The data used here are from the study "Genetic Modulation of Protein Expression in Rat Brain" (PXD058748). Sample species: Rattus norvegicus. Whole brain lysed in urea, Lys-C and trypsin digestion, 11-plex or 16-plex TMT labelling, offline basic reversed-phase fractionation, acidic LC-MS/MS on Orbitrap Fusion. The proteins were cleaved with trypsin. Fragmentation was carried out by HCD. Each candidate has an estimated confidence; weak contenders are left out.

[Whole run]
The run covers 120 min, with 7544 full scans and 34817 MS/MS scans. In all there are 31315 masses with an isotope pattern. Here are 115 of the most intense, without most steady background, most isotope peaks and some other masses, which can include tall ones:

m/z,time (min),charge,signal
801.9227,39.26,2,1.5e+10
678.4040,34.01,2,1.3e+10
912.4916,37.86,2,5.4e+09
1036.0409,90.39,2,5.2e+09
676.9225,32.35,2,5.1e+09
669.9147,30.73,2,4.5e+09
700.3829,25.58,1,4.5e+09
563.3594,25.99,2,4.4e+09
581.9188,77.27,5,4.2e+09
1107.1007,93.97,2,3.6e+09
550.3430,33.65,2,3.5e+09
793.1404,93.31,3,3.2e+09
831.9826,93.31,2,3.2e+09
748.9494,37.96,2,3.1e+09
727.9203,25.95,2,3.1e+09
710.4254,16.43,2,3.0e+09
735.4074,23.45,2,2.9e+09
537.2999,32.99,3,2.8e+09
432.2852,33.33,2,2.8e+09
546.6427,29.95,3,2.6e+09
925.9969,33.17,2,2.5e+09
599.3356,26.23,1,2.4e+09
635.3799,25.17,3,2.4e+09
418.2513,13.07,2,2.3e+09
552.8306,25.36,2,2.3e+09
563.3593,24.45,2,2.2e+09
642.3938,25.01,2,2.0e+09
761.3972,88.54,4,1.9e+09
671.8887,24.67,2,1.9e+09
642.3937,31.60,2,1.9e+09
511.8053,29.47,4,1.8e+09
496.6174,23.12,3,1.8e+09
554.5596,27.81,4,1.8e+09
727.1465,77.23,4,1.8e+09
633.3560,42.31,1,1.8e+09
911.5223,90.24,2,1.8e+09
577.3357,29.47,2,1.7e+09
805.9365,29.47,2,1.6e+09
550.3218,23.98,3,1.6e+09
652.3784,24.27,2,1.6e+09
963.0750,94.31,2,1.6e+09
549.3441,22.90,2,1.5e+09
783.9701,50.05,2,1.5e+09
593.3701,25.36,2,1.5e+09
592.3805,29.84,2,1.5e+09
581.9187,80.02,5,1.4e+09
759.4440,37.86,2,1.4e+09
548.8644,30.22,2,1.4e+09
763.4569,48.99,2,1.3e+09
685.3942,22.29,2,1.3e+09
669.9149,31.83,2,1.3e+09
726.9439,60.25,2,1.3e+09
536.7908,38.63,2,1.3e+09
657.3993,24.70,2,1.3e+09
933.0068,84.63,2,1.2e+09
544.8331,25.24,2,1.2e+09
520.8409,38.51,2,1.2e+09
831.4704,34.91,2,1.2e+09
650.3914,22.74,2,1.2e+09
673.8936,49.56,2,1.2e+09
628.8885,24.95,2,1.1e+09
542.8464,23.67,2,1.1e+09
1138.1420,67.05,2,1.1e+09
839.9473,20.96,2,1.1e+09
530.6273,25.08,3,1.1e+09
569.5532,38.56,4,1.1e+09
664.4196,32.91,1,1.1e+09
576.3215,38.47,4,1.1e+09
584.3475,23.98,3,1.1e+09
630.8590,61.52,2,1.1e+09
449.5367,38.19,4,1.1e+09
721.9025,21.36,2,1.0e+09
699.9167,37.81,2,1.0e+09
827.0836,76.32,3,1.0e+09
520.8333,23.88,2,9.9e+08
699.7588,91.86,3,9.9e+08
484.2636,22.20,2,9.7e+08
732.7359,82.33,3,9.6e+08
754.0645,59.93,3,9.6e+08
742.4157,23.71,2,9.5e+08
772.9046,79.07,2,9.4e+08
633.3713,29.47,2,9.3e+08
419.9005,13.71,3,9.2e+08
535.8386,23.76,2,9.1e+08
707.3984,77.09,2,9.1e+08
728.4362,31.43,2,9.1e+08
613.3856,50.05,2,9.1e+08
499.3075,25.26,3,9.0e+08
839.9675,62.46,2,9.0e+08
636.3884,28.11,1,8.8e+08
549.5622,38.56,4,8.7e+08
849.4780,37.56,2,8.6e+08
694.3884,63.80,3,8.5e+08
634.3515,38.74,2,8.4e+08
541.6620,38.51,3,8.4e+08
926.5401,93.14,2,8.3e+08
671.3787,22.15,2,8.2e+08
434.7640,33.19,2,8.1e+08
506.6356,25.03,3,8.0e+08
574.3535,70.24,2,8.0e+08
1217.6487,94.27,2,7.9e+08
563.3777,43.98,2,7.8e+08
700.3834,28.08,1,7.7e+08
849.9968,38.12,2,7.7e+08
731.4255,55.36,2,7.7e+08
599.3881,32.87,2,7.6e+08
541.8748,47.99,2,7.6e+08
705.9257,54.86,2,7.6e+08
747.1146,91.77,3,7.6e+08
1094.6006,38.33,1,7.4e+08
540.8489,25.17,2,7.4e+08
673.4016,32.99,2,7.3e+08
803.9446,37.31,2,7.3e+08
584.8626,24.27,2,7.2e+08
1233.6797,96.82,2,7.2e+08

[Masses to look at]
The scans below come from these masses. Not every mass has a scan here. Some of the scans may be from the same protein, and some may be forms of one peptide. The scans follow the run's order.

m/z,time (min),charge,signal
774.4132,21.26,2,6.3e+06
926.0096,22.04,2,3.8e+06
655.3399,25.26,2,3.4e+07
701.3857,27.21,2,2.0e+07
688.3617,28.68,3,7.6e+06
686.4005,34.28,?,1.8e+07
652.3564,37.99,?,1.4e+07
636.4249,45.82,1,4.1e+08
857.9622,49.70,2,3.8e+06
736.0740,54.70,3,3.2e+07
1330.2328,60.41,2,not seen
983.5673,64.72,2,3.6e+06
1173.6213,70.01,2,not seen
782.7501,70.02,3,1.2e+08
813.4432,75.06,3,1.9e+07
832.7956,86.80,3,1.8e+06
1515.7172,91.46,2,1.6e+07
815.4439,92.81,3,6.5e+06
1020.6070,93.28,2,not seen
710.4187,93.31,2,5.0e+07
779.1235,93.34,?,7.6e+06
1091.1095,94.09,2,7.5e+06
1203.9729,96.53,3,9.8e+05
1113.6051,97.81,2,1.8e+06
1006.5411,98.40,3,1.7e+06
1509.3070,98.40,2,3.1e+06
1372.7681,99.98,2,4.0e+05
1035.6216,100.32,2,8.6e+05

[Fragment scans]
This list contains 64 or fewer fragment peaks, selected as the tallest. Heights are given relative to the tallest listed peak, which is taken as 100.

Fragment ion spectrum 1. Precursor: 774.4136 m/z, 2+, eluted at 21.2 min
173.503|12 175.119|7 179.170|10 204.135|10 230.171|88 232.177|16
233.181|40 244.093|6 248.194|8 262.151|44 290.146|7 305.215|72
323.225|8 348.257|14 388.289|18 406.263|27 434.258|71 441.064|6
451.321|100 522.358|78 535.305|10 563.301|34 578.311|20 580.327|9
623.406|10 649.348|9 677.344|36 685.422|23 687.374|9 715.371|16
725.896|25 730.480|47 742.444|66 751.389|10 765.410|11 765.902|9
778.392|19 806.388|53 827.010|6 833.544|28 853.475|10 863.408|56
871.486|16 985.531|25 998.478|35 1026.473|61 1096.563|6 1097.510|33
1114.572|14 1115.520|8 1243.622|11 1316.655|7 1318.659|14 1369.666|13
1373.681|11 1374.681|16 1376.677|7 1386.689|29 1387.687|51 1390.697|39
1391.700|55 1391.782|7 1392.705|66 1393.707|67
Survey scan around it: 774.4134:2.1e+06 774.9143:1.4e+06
Proposed peptide: [TMTpro]-EENEGYAK[TMTpro]
Certainty: very high
From: THO complex subunit 2 (Thoc2, A0A0G2K8V3)
Peak labels:
244.093: int. EN
305.215: cleaved tag
406.263: a1
434.258: b1
451.321: y1
522.358: y2
535.305: a2
563.301: b2
649.348: a3
677.344: b3
685.422: y3
742.444: y4
765.410: precursor-H2O(2+)
765.902: precursor-NH3(2+)
778.392: a4
806.388: b4
853.475: y5-H2O
863.408: b5
871.486: y5
985.531: y6
998.478: a6
1026.473: b6
1096.563: y7-H2O
1097.510: b7
1114.572: y7

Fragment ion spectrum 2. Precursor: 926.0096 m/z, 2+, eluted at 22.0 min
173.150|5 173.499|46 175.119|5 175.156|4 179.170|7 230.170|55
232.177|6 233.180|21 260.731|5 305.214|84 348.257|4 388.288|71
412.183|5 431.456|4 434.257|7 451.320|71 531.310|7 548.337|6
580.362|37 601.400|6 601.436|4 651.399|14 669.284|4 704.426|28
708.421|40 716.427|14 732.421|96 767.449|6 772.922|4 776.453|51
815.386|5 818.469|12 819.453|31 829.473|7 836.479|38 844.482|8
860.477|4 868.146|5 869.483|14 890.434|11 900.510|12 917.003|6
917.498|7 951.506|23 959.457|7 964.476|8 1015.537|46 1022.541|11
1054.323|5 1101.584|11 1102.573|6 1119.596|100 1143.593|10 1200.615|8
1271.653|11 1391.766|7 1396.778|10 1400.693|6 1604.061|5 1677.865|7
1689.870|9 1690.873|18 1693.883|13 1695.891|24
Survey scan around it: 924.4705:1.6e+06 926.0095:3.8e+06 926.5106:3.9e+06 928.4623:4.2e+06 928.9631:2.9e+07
Proposed peptide: [Acetyl]-AADK[TMTpro]PADQGAEK[TMTpro]
Certainty: very high
From: CCR4-NOT transcription complex subunit 10 (Cnot10, Q5XIA4)
Peak labels:
305.214: cleaved tag
412.183: int. PADQ
451.320: y1
548.337: int. DK[TMTpro]
580.362: y2
601.400: int. K[TMTpro]PA
651.399: y3
704.426: a4
708.421: y4
716.427: int. ADK[TMTpro]P
732.421: b4
767.449: y9-H2O(2+)
776.453: y9(2+)
818.469: y5-H2O
819.453: y5-NH3
829.473: b5
836.479: y5
860.477: y11-H2O(2+)
869.483: y11(2+)
900.510: b6
917.003: precursor-H2O(2+)
917.498: precursor-NH3(2+)
951.506: y6
1015.537: b7
1022.541: y7
1101.584: y8-H2O
1102.573: y8-NH3
1119.596: y8
1143.593: b8
1200.615: b9
1271.653: b10
1400.693: b11

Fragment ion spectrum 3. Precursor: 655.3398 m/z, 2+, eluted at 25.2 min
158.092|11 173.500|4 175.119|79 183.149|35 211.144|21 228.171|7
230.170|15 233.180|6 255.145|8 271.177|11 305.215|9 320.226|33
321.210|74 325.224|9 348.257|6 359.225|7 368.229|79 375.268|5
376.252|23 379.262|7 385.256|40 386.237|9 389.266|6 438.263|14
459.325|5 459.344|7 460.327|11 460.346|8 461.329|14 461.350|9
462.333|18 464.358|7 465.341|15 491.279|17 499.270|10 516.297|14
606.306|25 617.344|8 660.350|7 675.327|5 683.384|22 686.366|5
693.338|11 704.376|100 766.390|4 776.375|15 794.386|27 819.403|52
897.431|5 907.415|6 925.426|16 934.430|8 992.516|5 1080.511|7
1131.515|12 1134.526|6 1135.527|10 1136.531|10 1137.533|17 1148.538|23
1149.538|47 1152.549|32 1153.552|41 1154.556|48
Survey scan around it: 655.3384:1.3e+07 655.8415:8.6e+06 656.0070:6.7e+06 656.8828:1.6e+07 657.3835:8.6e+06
Proposed peptide: [TMTpro]-ADDSTMPIR
Certainty: very high
From: Heterochromatin protein 1-binding protein 3 (Hp1bp3, Q6P747)
Peak labels:
158.092: y1-NH3
175.119: y1
183.149: int. PI-CO
211.144: int. PI
271.177: y2-NH3
305.215: cleaved tag
348.257: a1
368.229: y3-NH3
376.252: b1
385.256: y3
491.279: b2
499.270: y4-NH3
516.297: y4
606.306: b3
617.344: y5
675.327: b4-H2O
686.366: y6-H2O
693.338: b4
704.376: y6
766.390: a5
776.375: b5-H2O
794.386: b5
819.403: y7
897.431: a6
907.415: b6-H2O
925.426: b6
934.430: y8

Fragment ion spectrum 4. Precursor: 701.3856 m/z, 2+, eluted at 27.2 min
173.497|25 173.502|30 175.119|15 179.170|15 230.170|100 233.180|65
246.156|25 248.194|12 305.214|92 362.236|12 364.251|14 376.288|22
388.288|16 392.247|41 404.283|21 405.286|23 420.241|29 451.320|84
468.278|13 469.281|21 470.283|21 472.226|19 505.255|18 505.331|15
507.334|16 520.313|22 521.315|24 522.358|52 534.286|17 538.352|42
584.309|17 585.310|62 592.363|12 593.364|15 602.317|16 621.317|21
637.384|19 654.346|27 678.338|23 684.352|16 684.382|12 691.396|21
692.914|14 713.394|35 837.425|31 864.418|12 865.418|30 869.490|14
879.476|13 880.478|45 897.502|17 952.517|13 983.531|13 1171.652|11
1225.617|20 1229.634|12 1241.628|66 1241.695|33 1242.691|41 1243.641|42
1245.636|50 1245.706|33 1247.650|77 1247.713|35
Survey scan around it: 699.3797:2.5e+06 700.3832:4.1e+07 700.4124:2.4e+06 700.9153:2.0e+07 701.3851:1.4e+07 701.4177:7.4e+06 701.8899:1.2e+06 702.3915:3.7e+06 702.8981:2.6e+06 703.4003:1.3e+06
Proposed peptide: [TMTpro]-DNSGWSK[TMTpro]
Certainty: very high
From: a variant or close relative of RNA helicase (Ddx3x, D4ADE8)
Peak labels:
305.214: cleaved tag
392.247: a1
420.241: b1
451.320: y1
534.286: b2
538.352: y2
621.317: b3
678.338: b4
864.418: b5

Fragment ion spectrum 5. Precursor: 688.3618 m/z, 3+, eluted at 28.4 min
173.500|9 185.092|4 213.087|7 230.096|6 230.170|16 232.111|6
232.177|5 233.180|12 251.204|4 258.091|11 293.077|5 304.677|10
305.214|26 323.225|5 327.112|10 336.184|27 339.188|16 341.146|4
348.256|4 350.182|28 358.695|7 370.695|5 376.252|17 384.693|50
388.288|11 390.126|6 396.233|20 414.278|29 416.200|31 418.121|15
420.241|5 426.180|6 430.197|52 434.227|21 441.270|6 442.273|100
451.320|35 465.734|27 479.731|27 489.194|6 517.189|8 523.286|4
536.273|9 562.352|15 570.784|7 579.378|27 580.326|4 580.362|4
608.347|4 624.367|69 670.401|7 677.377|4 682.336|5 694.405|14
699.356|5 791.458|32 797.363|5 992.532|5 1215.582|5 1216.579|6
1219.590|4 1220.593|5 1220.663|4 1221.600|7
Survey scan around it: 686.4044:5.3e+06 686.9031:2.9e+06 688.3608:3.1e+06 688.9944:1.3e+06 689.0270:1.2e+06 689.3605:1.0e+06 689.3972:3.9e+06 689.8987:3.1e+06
Proposed peptide: [TMTpro]-HPC[Carbamidomethyl]C[Carbamidomethyl]VLSNPDQK[TMTpro]
Certainty: very high
From: Nuclear factor 1 (Nfib, A0ABK0M4W7)
Peak labels:
185.092: int. PD-CO
213.087: int. PD
230.096: int. PC[Carbamidomethyl]-CO
258.091: int. PC[Carbamidomethyl]
305.214: cleaved tag
341.146: int. PDQ
350.182: b3(2+)
396.233: y4(2+)
414.278: a1
418.121: int. PC[Carbamidomethyl]C[Carbamidomethyl]
430.197: b4(2+)
442.273: b1
451.320: y1
479.731: b5(2+)
517.189: int. PC[Carbamidomethyl]C[Carbamidomethyl]V
536.273: b6(2+)
562.352: y2-NH3
570.784: b7-H2O(2+)
579.378: y2
677.377: y3-NH3
694.405: y3
699.356: b3
791.458: y4
992.532: y6

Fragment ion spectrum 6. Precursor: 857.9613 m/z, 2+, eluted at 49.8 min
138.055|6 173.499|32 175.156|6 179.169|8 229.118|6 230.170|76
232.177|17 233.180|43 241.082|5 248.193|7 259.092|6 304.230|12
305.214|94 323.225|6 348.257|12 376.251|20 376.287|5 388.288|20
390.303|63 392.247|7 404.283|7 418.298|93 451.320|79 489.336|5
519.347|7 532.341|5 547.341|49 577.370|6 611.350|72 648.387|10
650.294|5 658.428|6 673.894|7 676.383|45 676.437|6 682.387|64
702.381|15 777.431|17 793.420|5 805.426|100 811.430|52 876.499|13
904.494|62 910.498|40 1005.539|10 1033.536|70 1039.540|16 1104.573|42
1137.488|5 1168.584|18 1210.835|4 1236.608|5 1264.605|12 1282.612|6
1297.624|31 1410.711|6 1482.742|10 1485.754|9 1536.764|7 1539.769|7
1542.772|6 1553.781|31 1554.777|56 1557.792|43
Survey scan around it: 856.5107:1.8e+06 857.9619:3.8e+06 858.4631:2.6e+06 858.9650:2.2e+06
Proposed peptide: [TMTpro]-IEEEVEAC[Carbamidomethyl]K[TMTpro]
Certainty: very high
From: Microtubule-actin cross-linking factor 1 (Macf1, D3ZHV2)
Peak labels:
229.118: int. EV
241.082: int. EE-H2O
259.092: int. EE
305.214: cleaved tag
390.303: a1
418.298: b1
451.320: y1
519.347: a2
547.341: b2
611.350: y2
648.387: a3
676.383: b3
682.387: y3
777.431: a4
793.420: y4-H2O
805.426: b4
811.430: y4
876.499: a5
904.494: b5
910.498: y5
1005.539: a6
1033.536: b6
1039.540: y6
1104.573: b7
1168.584: y7
1236.608: a8
1264.605: b8
1297.624: y8

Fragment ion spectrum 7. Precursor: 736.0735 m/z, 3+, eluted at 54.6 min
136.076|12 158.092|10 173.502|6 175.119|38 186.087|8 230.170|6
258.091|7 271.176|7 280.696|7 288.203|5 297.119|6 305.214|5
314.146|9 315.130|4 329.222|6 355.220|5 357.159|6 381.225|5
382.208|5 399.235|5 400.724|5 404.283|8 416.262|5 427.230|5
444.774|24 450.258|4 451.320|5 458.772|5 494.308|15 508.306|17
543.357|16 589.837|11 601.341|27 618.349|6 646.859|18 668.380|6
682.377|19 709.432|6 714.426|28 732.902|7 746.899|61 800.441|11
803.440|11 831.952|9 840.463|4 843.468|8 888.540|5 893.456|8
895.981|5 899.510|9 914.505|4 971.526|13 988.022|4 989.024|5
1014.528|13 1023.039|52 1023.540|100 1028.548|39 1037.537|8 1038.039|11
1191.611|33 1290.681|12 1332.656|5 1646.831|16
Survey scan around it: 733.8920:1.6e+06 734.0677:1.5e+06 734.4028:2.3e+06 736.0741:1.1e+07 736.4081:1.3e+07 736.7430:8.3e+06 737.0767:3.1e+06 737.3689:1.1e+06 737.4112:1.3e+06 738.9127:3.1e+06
Proposed peptide: [TMTpro]-VRPC[Carbamidomethyl]VVYGGAEIGQQIR
Certainty: very high
From: RNA helicase (Ddx3x, D4ADE8)
Peak labels:
136.076: immonium Y
158.092: y1-NH3
175.119: y1
186.087: int. GQ
258.091: int. PC[Carbamidomethyl]
271.176: y2-NH3
280.696: b2(2+)
288.203: y2
305.214: cleaved tag
314.146: int. GQQ
315.130: int. GGAE
329.222: b3(2+)
357.159: int. PC[Carbamidomethyl]V
399.235: y3-NH3
400.724: b4-NH3(2+)
404.283: b1
416.262: y3
427.230: int. IGQQ
450.258: b5-NH3(2+)
458.772: b5(2+)
508.306: b6(2+)
543.357: b2-NH3
589.837: b7(2+)
601.341: y5
618.349: b8(2+)
646.859: b9(2+)
682.377: b10(2+)
714.426: y6
746.899: b11(2+)
800.441: b4-NH3
803.440: b12(2+)
831.952: b13(2+)
843.468: y7
893.456: y16-NH3(2+)
895.981: b14(2+)
899.510: b5-NH3
914.505: y8
971.526: y9
1028.548: y10
1191.611: y11
1290.681: y12
1646.831: y15

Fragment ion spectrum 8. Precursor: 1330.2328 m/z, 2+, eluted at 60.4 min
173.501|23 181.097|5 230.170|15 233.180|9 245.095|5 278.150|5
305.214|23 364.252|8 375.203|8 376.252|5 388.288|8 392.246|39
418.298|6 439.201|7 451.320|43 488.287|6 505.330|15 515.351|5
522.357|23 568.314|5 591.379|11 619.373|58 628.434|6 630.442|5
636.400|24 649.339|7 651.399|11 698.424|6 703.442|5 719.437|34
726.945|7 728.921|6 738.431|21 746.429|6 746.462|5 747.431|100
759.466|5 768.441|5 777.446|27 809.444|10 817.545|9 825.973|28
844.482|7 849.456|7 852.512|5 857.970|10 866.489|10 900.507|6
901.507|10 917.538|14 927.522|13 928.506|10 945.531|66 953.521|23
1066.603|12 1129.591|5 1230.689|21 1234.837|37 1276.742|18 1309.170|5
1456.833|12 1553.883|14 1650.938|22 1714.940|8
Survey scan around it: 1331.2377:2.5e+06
Proposed peptide: [TMTpro]-SLNQPTPPPM[Oxidation]PILSQSEAK[TMTpro]
Certainty: very high
From: Microtubule-actin cross-linking factor 1 (Macf1, D3ZHV2)
Peak labels:
245.095: int. PM[Oxidation]
305.214: cleaved tag
364.252: a1
392.246: b1
439.201: int. PPPM[Oxidation]
451.320: y1
505.330: b2
522.357: y2
568.314: int. PM[Oxidation]PIL
591.379: a3
619.373: b3
649.339: int. PPPM[Oxidation]PI
651.399: y3
719.437: a4
738.431: y4
747.431: b4
777.446: y12-CH4SO(2+)
809.444: y12(2+)
825.973: y13-CH4SO(2+)
844.482: b5
849.456: y5-NH3
857.970: y13(2+)
866.489: y5
917.538: a6
927.522: b6-H2O
928.506: b6-NH3
945.531: b6
953.521: y6
1066.603: y7
1276.742: y9
1456.833: y11-CH4SO
1553.883: y12-CH4SO
1650.938: y13-CH4SO
1714.940: y13

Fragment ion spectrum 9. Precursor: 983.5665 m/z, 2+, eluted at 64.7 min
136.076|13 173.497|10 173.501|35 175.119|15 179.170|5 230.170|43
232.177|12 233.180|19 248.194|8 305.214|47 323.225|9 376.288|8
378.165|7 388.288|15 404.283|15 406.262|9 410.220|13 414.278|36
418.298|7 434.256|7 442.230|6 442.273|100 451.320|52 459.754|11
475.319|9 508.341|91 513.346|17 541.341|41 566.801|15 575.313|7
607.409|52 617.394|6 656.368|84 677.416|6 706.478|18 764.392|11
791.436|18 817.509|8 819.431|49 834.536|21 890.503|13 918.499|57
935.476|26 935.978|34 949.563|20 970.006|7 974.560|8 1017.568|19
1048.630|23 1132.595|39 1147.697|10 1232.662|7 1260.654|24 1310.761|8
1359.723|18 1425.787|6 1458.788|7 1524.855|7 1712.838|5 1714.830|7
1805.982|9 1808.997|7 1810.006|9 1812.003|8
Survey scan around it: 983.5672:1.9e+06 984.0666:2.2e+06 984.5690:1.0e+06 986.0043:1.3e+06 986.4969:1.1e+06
Proposed peptide: [TMTpro]-HVDYVVDQVVGK[TMTpro]
Certainty: very high
From: DNA topoisomerase 2 (Top2b, A0A8I5Y7L4)
Peak labels:
136.076: immonium Y
305.214: cleaved tag
378.165: int. VDY
414.278: a1
442.230: int. VVDQ
442.273: b1
451.320: y1
508.341: y2
513.346: a2
541.341: b2
566.801: b7(2+)
607.409: y3
656.368: b3
706.478: y4
791.436: a4
817.509: y5-NH3
819.431: b4
834.536: y5
890.503: a5
918.499: b5
949.563: y6
974.560: precursor-H2O(2+)
1017.568: b6
1048.630: y7
1132.595: b7
1147.697: y8
1232.662: a8
1260.654: b8
1310.761: y9
1359.723: b9
1425.787: y10
1458.788: b10
1524.855: y11

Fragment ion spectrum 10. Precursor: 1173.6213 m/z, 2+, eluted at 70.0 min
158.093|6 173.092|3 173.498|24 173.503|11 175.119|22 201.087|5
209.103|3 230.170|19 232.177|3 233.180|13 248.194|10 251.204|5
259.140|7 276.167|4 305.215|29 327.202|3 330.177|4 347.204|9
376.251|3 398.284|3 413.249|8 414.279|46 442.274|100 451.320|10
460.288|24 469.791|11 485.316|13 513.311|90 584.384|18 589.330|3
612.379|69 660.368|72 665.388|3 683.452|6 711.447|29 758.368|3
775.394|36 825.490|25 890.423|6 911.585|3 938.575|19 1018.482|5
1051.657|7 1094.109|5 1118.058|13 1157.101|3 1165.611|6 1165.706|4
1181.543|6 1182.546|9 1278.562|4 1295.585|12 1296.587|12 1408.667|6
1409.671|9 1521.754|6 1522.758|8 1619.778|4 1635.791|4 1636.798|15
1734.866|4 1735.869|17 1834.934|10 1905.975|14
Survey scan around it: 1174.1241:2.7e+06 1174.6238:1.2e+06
Proposed peptide: [TMTpro]-HAVVNLINYQDDAELATR
Certainty: very high
From: Catenin beta-1 (Ctnnb1, Q9WU82)
Peak labels:
158.093: y1-NH3
173.092: int. AT
175.119: y1
201.087: int. AE
259.140: y2-NH3
276.167: y2
305.215: cleaved tag
327.202: int. VNL
330.177: y3-NH3
347.204: y3
414.279: a1
442.274: b1
460.288: y4
485.316: a2
513.311: b2
584.384: a3
589.330: y5
612.379: b3
660.368: y6
683.452: a4
711.447: b4
758.368: y7-NH3
775.394: y7
825.490: b5
890.423: y8
938.575: b6
1018.482: y9
1051.657: b7
1165.706: b8
1181.543: y10
1278.562: y11-NH3
1295.585: y11
1296.587: y11 13C
1408.667: y12
1409.671: y12 13C
1521.754: y13
1522.758: y13 13C
1635.791: y14
1734.866: y15

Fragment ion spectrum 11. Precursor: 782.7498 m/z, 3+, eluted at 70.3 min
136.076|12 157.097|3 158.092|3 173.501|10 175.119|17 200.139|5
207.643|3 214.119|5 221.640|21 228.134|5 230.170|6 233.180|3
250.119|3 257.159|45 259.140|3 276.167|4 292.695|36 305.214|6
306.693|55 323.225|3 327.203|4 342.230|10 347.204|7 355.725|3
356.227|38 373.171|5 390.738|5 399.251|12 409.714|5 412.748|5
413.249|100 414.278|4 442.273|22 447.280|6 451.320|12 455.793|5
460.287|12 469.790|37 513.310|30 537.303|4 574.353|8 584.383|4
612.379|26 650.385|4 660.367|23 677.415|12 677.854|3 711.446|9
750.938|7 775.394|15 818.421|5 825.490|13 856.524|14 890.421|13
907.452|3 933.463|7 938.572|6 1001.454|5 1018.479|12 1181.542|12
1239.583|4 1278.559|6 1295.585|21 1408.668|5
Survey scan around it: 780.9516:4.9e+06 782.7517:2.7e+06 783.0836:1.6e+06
The same neutral mass as scan 10, at another charge and at about the same time. Shared peaks include that scan's y4, y6, y7, y8, y9, y10, y11 and y12.
Proposed peptide: [TMTpro]-HAVVNLINYQDDAELATR
Certainty: very high
From: Catenin beta-1 (Ctnnb1, Q9WU82)
Peak labels:
136.076: immonium Y
158.092: y1-NH3
175.119: y1
200.139: int. NL-CO
214.119: int. VN
221.640: b1(2+)
228.134: int. NL
257.159: b2(2+)
259.140: y2-NH3
276.167: y2
305.214: cleaved tag
306.693: b3(2+)
327.203: int. VNL
347.204: y3
356.227: b4(2+)
413.249: b5(2+)
414.278: a1
442.273: b1
460.287: y4
469.790: b6(2+)
513.310: b2
574.353: b8-H2O(2+)
584.383: a3
612.379: b3
660.367: y6
711.446: b4
775.394: y7
825.490: b5
890.421: y8
938.572: b6
1001.454: y9-NH3
1018.479: y9
1181.542: y10
1278.559: y11-NH3
1295.585: y11
1408.668: y12

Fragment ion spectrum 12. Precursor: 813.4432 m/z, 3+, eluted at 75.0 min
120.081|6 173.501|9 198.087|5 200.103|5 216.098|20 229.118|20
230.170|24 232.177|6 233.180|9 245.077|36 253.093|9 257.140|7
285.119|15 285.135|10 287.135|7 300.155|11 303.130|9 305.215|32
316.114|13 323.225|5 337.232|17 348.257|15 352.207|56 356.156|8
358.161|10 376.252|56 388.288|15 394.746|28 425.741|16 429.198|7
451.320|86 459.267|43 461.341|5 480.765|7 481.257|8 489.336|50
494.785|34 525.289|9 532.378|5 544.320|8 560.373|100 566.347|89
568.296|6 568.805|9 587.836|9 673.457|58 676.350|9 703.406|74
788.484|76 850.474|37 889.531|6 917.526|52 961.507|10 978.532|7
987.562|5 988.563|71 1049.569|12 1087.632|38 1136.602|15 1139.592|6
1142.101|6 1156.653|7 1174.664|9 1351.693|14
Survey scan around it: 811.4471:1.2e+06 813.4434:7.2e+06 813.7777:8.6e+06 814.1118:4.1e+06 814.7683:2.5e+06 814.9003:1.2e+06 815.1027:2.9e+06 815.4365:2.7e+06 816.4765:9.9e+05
Proposed peptide: [TMTpro]-ALALDEAVSQSAQFHDK[TMTpro]
Certainty: very high
From: a variant or close relative of Microtubule-actin cross-linking factor 1 (Macf1, D3ZHV2)
Peak labels:
120.081: immonium F
198.087: int. SQ-H2O
200.103: int. AQ
216.098: int. SQ
229.118: int. LD
245.077: int. DE
253.093: int. HD
257.140: int. FH-CO
285.119: int. SQS-H2O
285.135: int. FH
287.135: int. QSA
300.155: int. ALD
303.130: int. SQS
305.215: cleaved tag
316.114: int. DEA
348.257: a1
352.207: y3(2+)
358.161: int. LDE
376.252: b1
425.741: y4(2+)
429.198: int. ALDE
451.320: y1
461.341: a2
480.765: y5-H2O(2+)
481.257: y5-NH3(2+)
489.336: b2
525.289: y6(2+)
532.378: a3
560.373: b3
566.347: y2
568.805: y7(2+)
673.457: b4
676.350: y9(2+)
703.406: y3
788.484: b5
850.474: y4
889.531: a6
917.526: b6
961.507: y5-NH3
978.532: y5
988.563: b7
1049.569: y6
1087.632: b8
1136.602: y7
1156.653: b9-H2O
1174.664: b9
1351.693: y9

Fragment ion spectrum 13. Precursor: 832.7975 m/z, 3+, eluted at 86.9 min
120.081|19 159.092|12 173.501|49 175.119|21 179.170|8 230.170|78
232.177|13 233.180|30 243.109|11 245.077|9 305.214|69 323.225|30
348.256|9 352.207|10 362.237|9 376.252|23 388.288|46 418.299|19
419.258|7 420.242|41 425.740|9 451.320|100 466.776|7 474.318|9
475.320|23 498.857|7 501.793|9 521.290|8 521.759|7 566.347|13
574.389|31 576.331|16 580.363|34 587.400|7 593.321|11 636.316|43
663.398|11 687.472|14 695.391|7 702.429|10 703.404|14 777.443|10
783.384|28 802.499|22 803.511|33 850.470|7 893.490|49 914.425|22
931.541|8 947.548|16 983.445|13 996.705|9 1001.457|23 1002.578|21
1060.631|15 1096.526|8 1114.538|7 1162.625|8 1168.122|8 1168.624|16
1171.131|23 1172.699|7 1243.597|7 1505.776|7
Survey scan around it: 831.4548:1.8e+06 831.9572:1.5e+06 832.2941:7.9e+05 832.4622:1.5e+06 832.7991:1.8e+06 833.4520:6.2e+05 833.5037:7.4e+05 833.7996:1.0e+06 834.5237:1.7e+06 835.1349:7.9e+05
Proposed peptide: [TMTpro]-DTDFMSLQEELK[TMTpro]K[TMTpro]
Certainty: very high
From: Sarcolemmal membrane-associated protein (Slmap, P0C219)
Peak labels:
120.081: immonium F
305.214: cleaved tag
420.242: b1
451.320: y1
498.857: y3(2+)
521.290: b2
636.316: b3
783.384: b4
914.425: b5
983.445: b6-H2O
996.705: y3
1001.457: b6
1096.526: b7-H2O
1114.538: b7
Probably mixed in: [TMTpro]-AVVLDEAISQSTQFHDK[TMTpro], 3+, precursor 832.79. Ions: b2 475.320, y2 566.347, b3 574.389, b4 687.472, y3 703.404, b5 802.499, y4 850.470, b6 931.541, b7 1002.578

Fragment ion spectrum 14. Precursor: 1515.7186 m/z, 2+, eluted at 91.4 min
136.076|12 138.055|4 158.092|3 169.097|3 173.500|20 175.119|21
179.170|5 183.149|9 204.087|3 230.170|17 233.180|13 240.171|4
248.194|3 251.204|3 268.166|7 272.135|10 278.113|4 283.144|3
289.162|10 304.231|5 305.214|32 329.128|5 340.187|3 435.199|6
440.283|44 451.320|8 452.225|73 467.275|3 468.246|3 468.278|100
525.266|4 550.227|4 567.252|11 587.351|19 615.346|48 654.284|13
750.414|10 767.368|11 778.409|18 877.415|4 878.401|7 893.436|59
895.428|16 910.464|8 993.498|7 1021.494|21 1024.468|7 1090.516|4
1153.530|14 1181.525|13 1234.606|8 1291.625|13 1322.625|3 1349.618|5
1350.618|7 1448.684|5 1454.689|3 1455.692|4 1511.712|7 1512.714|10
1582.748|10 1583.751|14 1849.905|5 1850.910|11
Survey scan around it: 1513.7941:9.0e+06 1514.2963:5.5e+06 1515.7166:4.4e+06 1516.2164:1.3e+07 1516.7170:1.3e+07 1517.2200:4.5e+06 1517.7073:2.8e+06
Proposed peptide: [TMTpro]-YFYDQC[Carbamidomethyl]PAVAGYGPIEQLSDYNR
Certainty: very high
From: Cytochrome b-c1 complex subunit 1, mitochondrial (Uqcrc1, Q68FY0)
Peak labels:
136.076: immonium Y
158.092: y1-NH3
169.097: int. PA
175.119: y1
268.166: int. PAV
272.135: y2-NH3
278.113: int. YN
289.162: y2
305.214: cleaved tag
329.128: int. C[Carbamidomethyl]PA
340.187: int. PIE
435.199: y3-NH3
440.283: a1
452.225: y3
468.246: int. PIEQ
468.278: b1
550.227: y4-NH3
567.252: y4
587.351: a2
615.346: b2
654.284: y5
750.414: a3
767.368: y6
778.409: b3
877.415: y7-H2O
878.401: y7-NH3
893.436: b4
895.428: y7
993.498: a5
1021.494: b5
1024.468: y8
1153.530: a6
1181.525: b6
1234.606: y10
1291.625: y11
1349.618: b8
1350.618: b8 13C
1448.684: b9
1454.689: y12
1455.692: y12 13C
1511.712: y13
1512.714: y13 13C
1582.748: y14
1583.751: y14 13C
1849.905: y17
1850.910: y17 13C

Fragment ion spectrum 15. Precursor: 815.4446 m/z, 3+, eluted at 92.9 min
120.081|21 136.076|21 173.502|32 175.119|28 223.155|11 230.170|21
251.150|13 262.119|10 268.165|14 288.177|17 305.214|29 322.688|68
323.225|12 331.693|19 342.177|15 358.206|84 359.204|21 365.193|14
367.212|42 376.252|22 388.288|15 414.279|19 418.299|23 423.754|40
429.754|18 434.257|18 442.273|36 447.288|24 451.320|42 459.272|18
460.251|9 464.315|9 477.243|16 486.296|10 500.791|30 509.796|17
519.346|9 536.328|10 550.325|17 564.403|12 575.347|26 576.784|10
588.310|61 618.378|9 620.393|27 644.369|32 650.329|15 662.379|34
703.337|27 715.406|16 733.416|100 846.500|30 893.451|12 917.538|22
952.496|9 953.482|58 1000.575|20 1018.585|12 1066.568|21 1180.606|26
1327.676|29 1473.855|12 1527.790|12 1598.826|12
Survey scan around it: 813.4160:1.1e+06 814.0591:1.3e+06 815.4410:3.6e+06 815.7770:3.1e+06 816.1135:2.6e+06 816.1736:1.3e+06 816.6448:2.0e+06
Proposed peptide: [TMTpro]-AAQSALATVFNLHLDQTPSR
Certainty: very high
From: Double-stranded RNA-specific editase 1 (Adarb1, P51400)
Peak labels:
120.081: immonium F
175.119: y1
223.155: int. LH-CO
251.150: int. LH
262.119: int. FN
305.214: cleaved tag
342.177: y3-NH3
359.204: y3
365.193: int. NLH
376.252: b1
447.288: b2
460.251: y4
477.243: y8(2+)
575.347: b3
588.310: y5
644.369: b4-H2O
662.379: b4
703.337: y6
715.406: b5-H2O
733.416: b5
846.500: b6
917.538: b7
953.482: y8
1000.575: b8-H2O
1018.585: b8
1066.568: y9
1180.606: y10
1327.676: y11
1527.790: y13
1598.826: y14

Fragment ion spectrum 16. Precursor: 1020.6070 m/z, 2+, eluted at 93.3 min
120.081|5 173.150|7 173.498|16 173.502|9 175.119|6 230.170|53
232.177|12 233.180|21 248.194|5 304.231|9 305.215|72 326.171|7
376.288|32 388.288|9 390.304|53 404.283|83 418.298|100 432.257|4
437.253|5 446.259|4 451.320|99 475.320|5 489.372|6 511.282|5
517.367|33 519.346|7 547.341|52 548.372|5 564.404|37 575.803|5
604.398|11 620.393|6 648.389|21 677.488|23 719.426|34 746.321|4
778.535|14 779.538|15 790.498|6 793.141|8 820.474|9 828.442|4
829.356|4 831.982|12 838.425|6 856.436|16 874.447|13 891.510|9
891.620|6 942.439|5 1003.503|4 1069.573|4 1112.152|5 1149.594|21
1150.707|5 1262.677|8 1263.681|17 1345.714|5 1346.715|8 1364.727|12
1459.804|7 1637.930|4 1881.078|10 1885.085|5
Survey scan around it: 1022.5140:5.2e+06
Proposed peptide: [TMTpro]-VISDTAEELTLIK[TMTpro]
Certainty: very high
From: Solute carrier family 2, facilitated glucose transporter member 12 (Slc2a12, A0A8I6A9T2)
Peak labels:
305.215: cleaved tag
376.288: a1
404.283: b1
451.320: y1
489.372: a2
517.367: b2
564.404: y2
604.398: b3
677.488: y3
719.426: b4
778.535: y4
820.474: b5
891.510: b6
891.620: y5
1149.594: b8
1262.677: b9
1345.714: b10-H2O
1346.715: b10-H2O 13C

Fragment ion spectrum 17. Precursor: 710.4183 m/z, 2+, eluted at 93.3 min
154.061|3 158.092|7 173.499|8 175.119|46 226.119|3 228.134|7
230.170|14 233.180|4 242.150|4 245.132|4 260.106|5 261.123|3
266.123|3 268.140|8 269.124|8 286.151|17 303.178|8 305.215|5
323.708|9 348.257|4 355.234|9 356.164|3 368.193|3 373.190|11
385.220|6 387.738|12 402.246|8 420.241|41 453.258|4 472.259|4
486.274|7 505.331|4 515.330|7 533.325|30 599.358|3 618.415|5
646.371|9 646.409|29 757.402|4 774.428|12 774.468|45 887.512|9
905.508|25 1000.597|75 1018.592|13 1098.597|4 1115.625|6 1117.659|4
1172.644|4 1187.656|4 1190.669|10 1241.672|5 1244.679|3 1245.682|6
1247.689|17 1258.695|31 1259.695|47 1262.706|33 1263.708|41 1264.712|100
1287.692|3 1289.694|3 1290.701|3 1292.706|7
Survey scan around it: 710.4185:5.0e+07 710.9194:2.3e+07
Proposed peptide: [TMTpro]-DLIQMLVQR
Certainty: very high
From: DNA topoisomerase 2 (Top2b, A0A8I5Y7L4)
Peak labels:
158.092: y1-NH3
175.119: y1
228.134: int. VQ
242.150: int. IQ
245.132: int. ML
260.106: int. QM
286.151: y2-NH3
303.178: y2
305.215: cleaved tag
355.234: int. LIQ
373.190: int. IQM
385.220: y3-NH3
402.246: y3
420.241: b1
472.259: int. QMLV
486.274: int. LIQM
505.331: a2
515.330: y4
533.325: b2
618.415: a3
646.371: y5
646.409: b3
757.402: y6-NH3
774.428: y6
774.468: b4
887.512: y7
905.508: b5
1000.597: y8
1018.592: b6
1117.659: b7

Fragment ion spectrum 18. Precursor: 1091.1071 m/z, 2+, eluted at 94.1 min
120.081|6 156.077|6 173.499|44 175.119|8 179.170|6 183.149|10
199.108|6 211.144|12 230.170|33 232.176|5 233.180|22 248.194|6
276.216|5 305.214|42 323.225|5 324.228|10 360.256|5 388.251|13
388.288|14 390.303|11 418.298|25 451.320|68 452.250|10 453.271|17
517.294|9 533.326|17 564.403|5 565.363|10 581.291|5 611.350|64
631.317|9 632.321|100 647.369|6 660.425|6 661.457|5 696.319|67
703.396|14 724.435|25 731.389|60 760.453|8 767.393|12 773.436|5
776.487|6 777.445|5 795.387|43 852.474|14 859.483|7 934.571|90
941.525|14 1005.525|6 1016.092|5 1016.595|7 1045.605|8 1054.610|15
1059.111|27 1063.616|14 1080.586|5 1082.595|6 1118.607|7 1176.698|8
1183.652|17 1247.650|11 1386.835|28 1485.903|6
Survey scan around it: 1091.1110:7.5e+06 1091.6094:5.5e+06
Proposed peptide: [TMTpro]-M[Oxidation]EDVPLLEPLIC[Carbamidomethyl]K[TMTpro]
Certainty: very high
From: WD repeat domain 20 (Wdr20, A0A8I6A891)
Peak labels:
305.214: cleaved tag
324.228: int. PLL
451.320: y1
452.250: b1
453.271: int. PLLE
517.294: b2-CH4SO
581.291: b2
611.350: y2
632.321: b3-CH4SO
696.319: b3
724.435: y3
731.389: b4-CH4SO
767.393: a4
795.387: b4
934.571: y5
941.525: b6-CH4SO
1005.525: b6
1045.605: y6-H2O
1054.610: b7-CH4SO
1059.111: precursor-CH4SO(2+)
1063.616: y6
1082.595: precursor-NH3(2+)
1118.607: b7
1176.698: y7
1183.652: b8-CH4SO
1247.650: b8
1386.835: y9
1485.903: y10

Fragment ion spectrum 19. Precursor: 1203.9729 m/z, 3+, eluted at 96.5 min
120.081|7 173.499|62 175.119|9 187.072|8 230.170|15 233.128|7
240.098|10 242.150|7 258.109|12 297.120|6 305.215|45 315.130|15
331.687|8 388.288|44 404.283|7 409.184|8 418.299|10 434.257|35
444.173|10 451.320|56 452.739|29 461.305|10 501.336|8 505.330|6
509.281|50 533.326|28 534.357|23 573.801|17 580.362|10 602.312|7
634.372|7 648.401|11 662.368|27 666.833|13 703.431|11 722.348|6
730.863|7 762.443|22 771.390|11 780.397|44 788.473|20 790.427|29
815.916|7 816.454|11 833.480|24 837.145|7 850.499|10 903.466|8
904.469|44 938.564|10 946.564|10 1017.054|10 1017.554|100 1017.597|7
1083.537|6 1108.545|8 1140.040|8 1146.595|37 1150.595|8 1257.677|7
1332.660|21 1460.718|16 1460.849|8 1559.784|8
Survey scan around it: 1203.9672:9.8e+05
Proposed peptide: [TMTpro]-EVEQNLEGEQVAALSSGLIQEALANNM[Oxidation]K[TMTpro]
Certainty: high
From: Microtubule-actin cross-linking factor 1 (Macf1, D3ZHV2)
Peak labels:
242.150: int. VAA
297.120: int. GEQ-H2O
305.215: cleaved tag
315.130: int. GEQ
434.257: b1
444.173: int. EGEQ
451.320: y1
505.330: a2
533.326: b2
534.357: y2-CH4SO
634.372: a3
648.401: y3-CH4SO
662.368: b3
762.443: y4-CH4SO
790.427: b4
833.480: y5-CH4SO
904.469: b5
946.564: y6-CH4SO
1017.054: y17-H2O(2+)
1017.554: b6
1017.597: y7-CH4SO
1146.595: b7
1332.660: b9
1460.718: b10
1559.784: b11

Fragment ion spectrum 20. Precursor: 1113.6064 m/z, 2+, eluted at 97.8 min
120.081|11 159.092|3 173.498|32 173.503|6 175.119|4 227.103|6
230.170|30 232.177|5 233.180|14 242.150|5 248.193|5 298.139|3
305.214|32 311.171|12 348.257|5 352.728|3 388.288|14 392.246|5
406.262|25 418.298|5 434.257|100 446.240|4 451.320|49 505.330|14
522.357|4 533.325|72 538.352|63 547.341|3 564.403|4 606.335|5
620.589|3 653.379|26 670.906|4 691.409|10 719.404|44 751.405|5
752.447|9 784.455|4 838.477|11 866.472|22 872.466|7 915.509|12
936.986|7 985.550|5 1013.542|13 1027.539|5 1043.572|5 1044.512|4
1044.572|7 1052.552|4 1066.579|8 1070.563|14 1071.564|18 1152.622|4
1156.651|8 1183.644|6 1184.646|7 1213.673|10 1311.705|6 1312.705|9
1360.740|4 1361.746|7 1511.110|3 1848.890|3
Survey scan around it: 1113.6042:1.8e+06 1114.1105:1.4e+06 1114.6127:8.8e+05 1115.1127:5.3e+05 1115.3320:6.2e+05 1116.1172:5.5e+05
Proposed peptide: [TMTpro]-EVWFFGLQYVDSK[TMTpro]
Certainty: very high
From: Radixin (Rdx, Q5PQK5)
Peak labels:
120.081: immonium F
159.092: immonium W
242.150: int. LQ
305.214: cleaved tag
406.262: a1
434.257: b1
446.240: int. FGLQ
451.320: y1
505.330: a2
533.325: b2
538.352: y2
653.379: y3
691.409: a3
719.404: b3
752.447: y4
838.477: a4
866.472: b4
915.509: y5
985.550: a5
1013.542: b5
1043.572: y6
1052.552: b6-H2O
1070.563: b6
1071.564: b6 13C
1156.651: y7
1183.644: b7
1184.646: b7 13C
1213.673: y8
1311.705: b8
1360.740: y9
1361.746: y9 13C

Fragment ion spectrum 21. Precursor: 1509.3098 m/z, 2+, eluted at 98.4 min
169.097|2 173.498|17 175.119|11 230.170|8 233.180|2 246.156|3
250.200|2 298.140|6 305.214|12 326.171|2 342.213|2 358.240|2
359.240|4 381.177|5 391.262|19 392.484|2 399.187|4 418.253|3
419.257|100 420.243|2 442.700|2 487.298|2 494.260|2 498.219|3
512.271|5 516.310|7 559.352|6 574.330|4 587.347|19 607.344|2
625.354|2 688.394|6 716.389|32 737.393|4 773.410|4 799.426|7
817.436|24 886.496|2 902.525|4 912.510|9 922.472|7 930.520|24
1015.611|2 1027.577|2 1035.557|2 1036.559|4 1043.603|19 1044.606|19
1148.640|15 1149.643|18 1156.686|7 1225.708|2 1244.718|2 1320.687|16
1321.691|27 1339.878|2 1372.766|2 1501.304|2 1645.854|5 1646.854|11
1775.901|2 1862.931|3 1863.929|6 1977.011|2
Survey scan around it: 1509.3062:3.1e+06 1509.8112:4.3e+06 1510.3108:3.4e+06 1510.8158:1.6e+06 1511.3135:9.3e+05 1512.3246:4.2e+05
Proposed peptide: [TMTpro]-NPAETLLLSEPLDGDLLGQYSQLAR
Certainty: very high
From: Deaminated glutathione amidase (Nit1, Q7TQ94)
Peak labels:
169.097: int. PA
175.119: y1
246.156: y2
298.140: int. PAE
305.214: cleaved tag
326.171: int. PLD
342.213: y3-NH3
359.240: y3
391.262: a1
399.187: int. PAET
419.257: b1
487.298: y4
498.219: int. PLDGD
512.271: int. PAETL
516.310: b2
559.352: a3
574.330: y5
587.347: b3
625.354: int. PAETLL
688.394: a4
716.389: b4
737.393: y6
799.426: b5-H2O
817.436: b5
902.525: a6
912.510: b6-H2O
922.472: y8
930.520: b6
1015.611: a7
1035.557: y9
1043.603: b7
1044.606: b7 13C
1148.640: y10
1149.643: y10 13C
1156.686: b8
1225.708: b9-H2O
1320.687: y12
1372.766: b10
1645.854: y15

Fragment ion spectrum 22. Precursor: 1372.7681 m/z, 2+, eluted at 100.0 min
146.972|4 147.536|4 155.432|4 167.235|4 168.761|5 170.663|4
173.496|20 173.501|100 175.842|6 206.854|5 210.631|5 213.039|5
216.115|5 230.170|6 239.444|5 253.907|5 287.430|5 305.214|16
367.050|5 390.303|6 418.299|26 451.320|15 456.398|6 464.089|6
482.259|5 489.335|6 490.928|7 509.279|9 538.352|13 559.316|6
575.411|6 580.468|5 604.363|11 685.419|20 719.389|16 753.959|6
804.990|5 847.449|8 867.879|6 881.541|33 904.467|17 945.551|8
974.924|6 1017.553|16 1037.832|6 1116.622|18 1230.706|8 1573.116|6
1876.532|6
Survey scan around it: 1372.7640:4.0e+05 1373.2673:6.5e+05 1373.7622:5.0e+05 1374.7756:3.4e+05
Proposed peptide: [TMTpro]-LADDQGLVLMTTVAMPVFSK[TMTpro]
Certainty: very high
From: Voltage-dependent calcium channel subunit alpha-2/delta-3 (Cacna2d3, Q8CFG5)
Peak labels:
305.214: cleaved tag
390.303: a1
418.299: b1
451.320: y1
489.335: b2
538.352: y2
604.363: b3
685.419: y3
719.389: b4
847.449: b5
881.541: y5
904.467: b6
1017.553: b7
1116.622: b8

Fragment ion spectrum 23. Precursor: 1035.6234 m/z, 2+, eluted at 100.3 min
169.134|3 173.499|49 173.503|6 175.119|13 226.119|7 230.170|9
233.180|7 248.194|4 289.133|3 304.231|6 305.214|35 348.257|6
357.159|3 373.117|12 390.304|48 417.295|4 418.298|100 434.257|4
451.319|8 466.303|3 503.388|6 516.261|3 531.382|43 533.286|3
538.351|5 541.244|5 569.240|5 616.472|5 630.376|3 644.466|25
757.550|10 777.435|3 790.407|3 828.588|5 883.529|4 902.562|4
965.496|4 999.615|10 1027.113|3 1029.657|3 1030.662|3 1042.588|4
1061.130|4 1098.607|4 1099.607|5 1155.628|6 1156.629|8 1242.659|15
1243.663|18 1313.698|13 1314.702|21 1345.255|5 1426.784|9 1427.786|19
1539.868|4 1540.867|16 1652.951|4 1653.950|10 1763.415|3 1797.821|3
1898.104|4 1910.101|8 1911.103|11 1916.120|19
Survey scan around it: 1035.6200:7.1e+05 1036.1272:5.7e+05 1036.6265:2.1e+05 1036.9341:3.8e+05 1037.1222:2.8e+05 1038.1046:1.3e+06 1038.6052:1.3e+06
Proposed peptide: [TMTpro]-LIILASGGPQALVNIMR
Certainty: very high
From: Catenin beta-1 (Ctnnb1, Q9WU82)
Peak labels:
175.119: y1
226.119: int. PQ
289.133: y2-NH3
305.214: cleaved tag
390.304: a1
418.298: b1
503.388: a2
516.261: y4-NH3
531.382: b2
533.286: y4
616.472: a3
644.466: b3
757.550: b4
828.588: b5
1027.113: precursor-NH3(2+)
1029.657: b8
1030.662: b8 13C
1098.607: y10
1155.628: y11
1156.629: y11 13C
1242.659: y12
1243.663: y12 13C
1313.698: y13
1426.784: y14
1539.868: y15
1652.951: y16

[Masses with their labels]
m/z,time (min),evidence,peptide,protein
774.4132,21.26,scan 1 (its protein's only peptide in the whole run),[TMTpro]-EENEGYAK[TMTpro],Thoc2 (rests on one peptide)
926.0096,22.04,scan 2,[Acetyl]-AADK[TMTpro]PADQGAEK[TMTpro],Cnot10
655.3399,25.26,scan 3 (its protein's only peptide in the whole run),[TMTpro]-ADDSTMPIR,Hp1bp3 (rests on one peptide)
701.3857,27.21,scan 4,[TMTpro]-DNSGWSK[TMTpro],a variant or close relative of Ddx3x
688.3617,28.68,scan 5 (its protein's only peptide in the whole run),[TMTpro]-HPC[Carbamidomethyl]C[Carbamidomethyl]VLSNPDQK[TMTpro],Nfib (rests on one peptide)
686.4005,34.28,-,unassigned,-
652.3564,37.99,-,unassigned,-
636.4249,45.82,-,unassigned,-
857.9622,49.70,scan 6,[TMTpro]-IEEEVEAC[Carbamidomethyl]K[TMTpro],Macf1
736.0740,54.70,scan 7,[TMTpro]-VRPC[Carbamidomethyl]VVYGGAEIGQQIR,Ddx3x
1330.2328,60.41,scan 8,[TMTpro]-SLNQPTPPPM[Oxidation]PILSQSEAK[TMTpro],Macf1
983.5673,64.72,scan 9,[TMTpro]-HVDYVVDQVVGK[TMTpro],Top2b
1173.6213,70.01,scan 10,[TMTpro]-HAVVNLINYQDDAELATR,Ctnnb1
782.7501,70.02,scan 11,[TMTpro]-HAVVNLINYQDDAELATR,Ctnnb1
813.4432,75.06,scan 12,[TMTpro]-ALALDEAVSQSAQFHDK[TMTpro],a variant or close relative of Macf1
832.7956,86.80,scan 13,[TMTpro]-DTDFMSLQEELK[TMTpro]K[TMTpro],Slmap
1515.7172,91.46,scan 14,[TMTpro]-YFYDQC[Carbamidomethyl]PAVAGYGPIEQLSDYNR,Uqcrc1
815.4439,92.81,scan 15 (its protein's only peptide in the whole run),[TMTpro]-AAQSALATVFNLHLDQTPSR,Adarb1 (rests on one peptide)
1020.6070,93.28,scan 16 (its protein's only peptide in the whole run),[TMTpro]-VISDTAEELTLIK[TMTpro],Slc2a12 (rests on one peptide)
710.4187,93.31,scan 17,[TMTpro]-DLIQMLVQR,Top2b
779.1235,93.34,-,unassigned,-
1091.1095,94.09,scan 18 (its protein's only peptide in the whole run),[TMTpro]-M[Oxidation]EDVPLLEPLIC[Carbamidomethyl]K[TMTpro],Wdr20 (rests on one peptide)
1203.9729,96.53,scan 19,[TMTpro]-EVEQNLEGEQVAALSSGLIQEALANNM[Oxidation]K[TMTpro],Macf1
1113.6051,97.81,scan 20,[TMTpro]-EVWFFGLQYVDSK[TMTpro],Rdx
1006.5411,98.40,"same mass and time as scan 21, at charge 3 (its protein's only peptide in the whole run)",[TMTpro]-NPAETLLLSEPLDGDLLGQYSQLAR,Nit1 (rests on one peptide)
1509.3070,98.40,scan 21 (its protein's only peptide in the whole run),[TMTpro]-NPAETLLLSEPLDGDLLGQYSQLAR,Nit1 (rests on one peptide)
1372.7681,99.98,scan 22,[TMTpro]-LADDQGLVLMTTVAMPVFSK[TMTpro],Cacna2d3
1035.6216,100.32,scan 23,[TMTpro]-LIILASGGPQALVNIMR,Ctnnb1

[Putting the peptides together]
- Scans 4 and 7: 2 peptides of RNA helicase (Ddx3x, D4ADE8) or of its close relatives.
- Scans 6, 8, 12 and 19: 4 peptides of Microtubule-actin cross-linking factor 1 (Macf1, D3ZHV2) or of its close relatives.
- Scans 9 and 17: 2 peptides of DNA topoisomerase 2 (Top2b, A0A8I5Y7L4). These scans cover residues 334-345 and 1081-1089 of its 1614 residues.
- Scans 10, 11 and 23: 2 peptides of Catenin beta-1 (Ctnnb1, Q9WU82). These scans cover residues 134-151 and 313-329 of its 781 residues.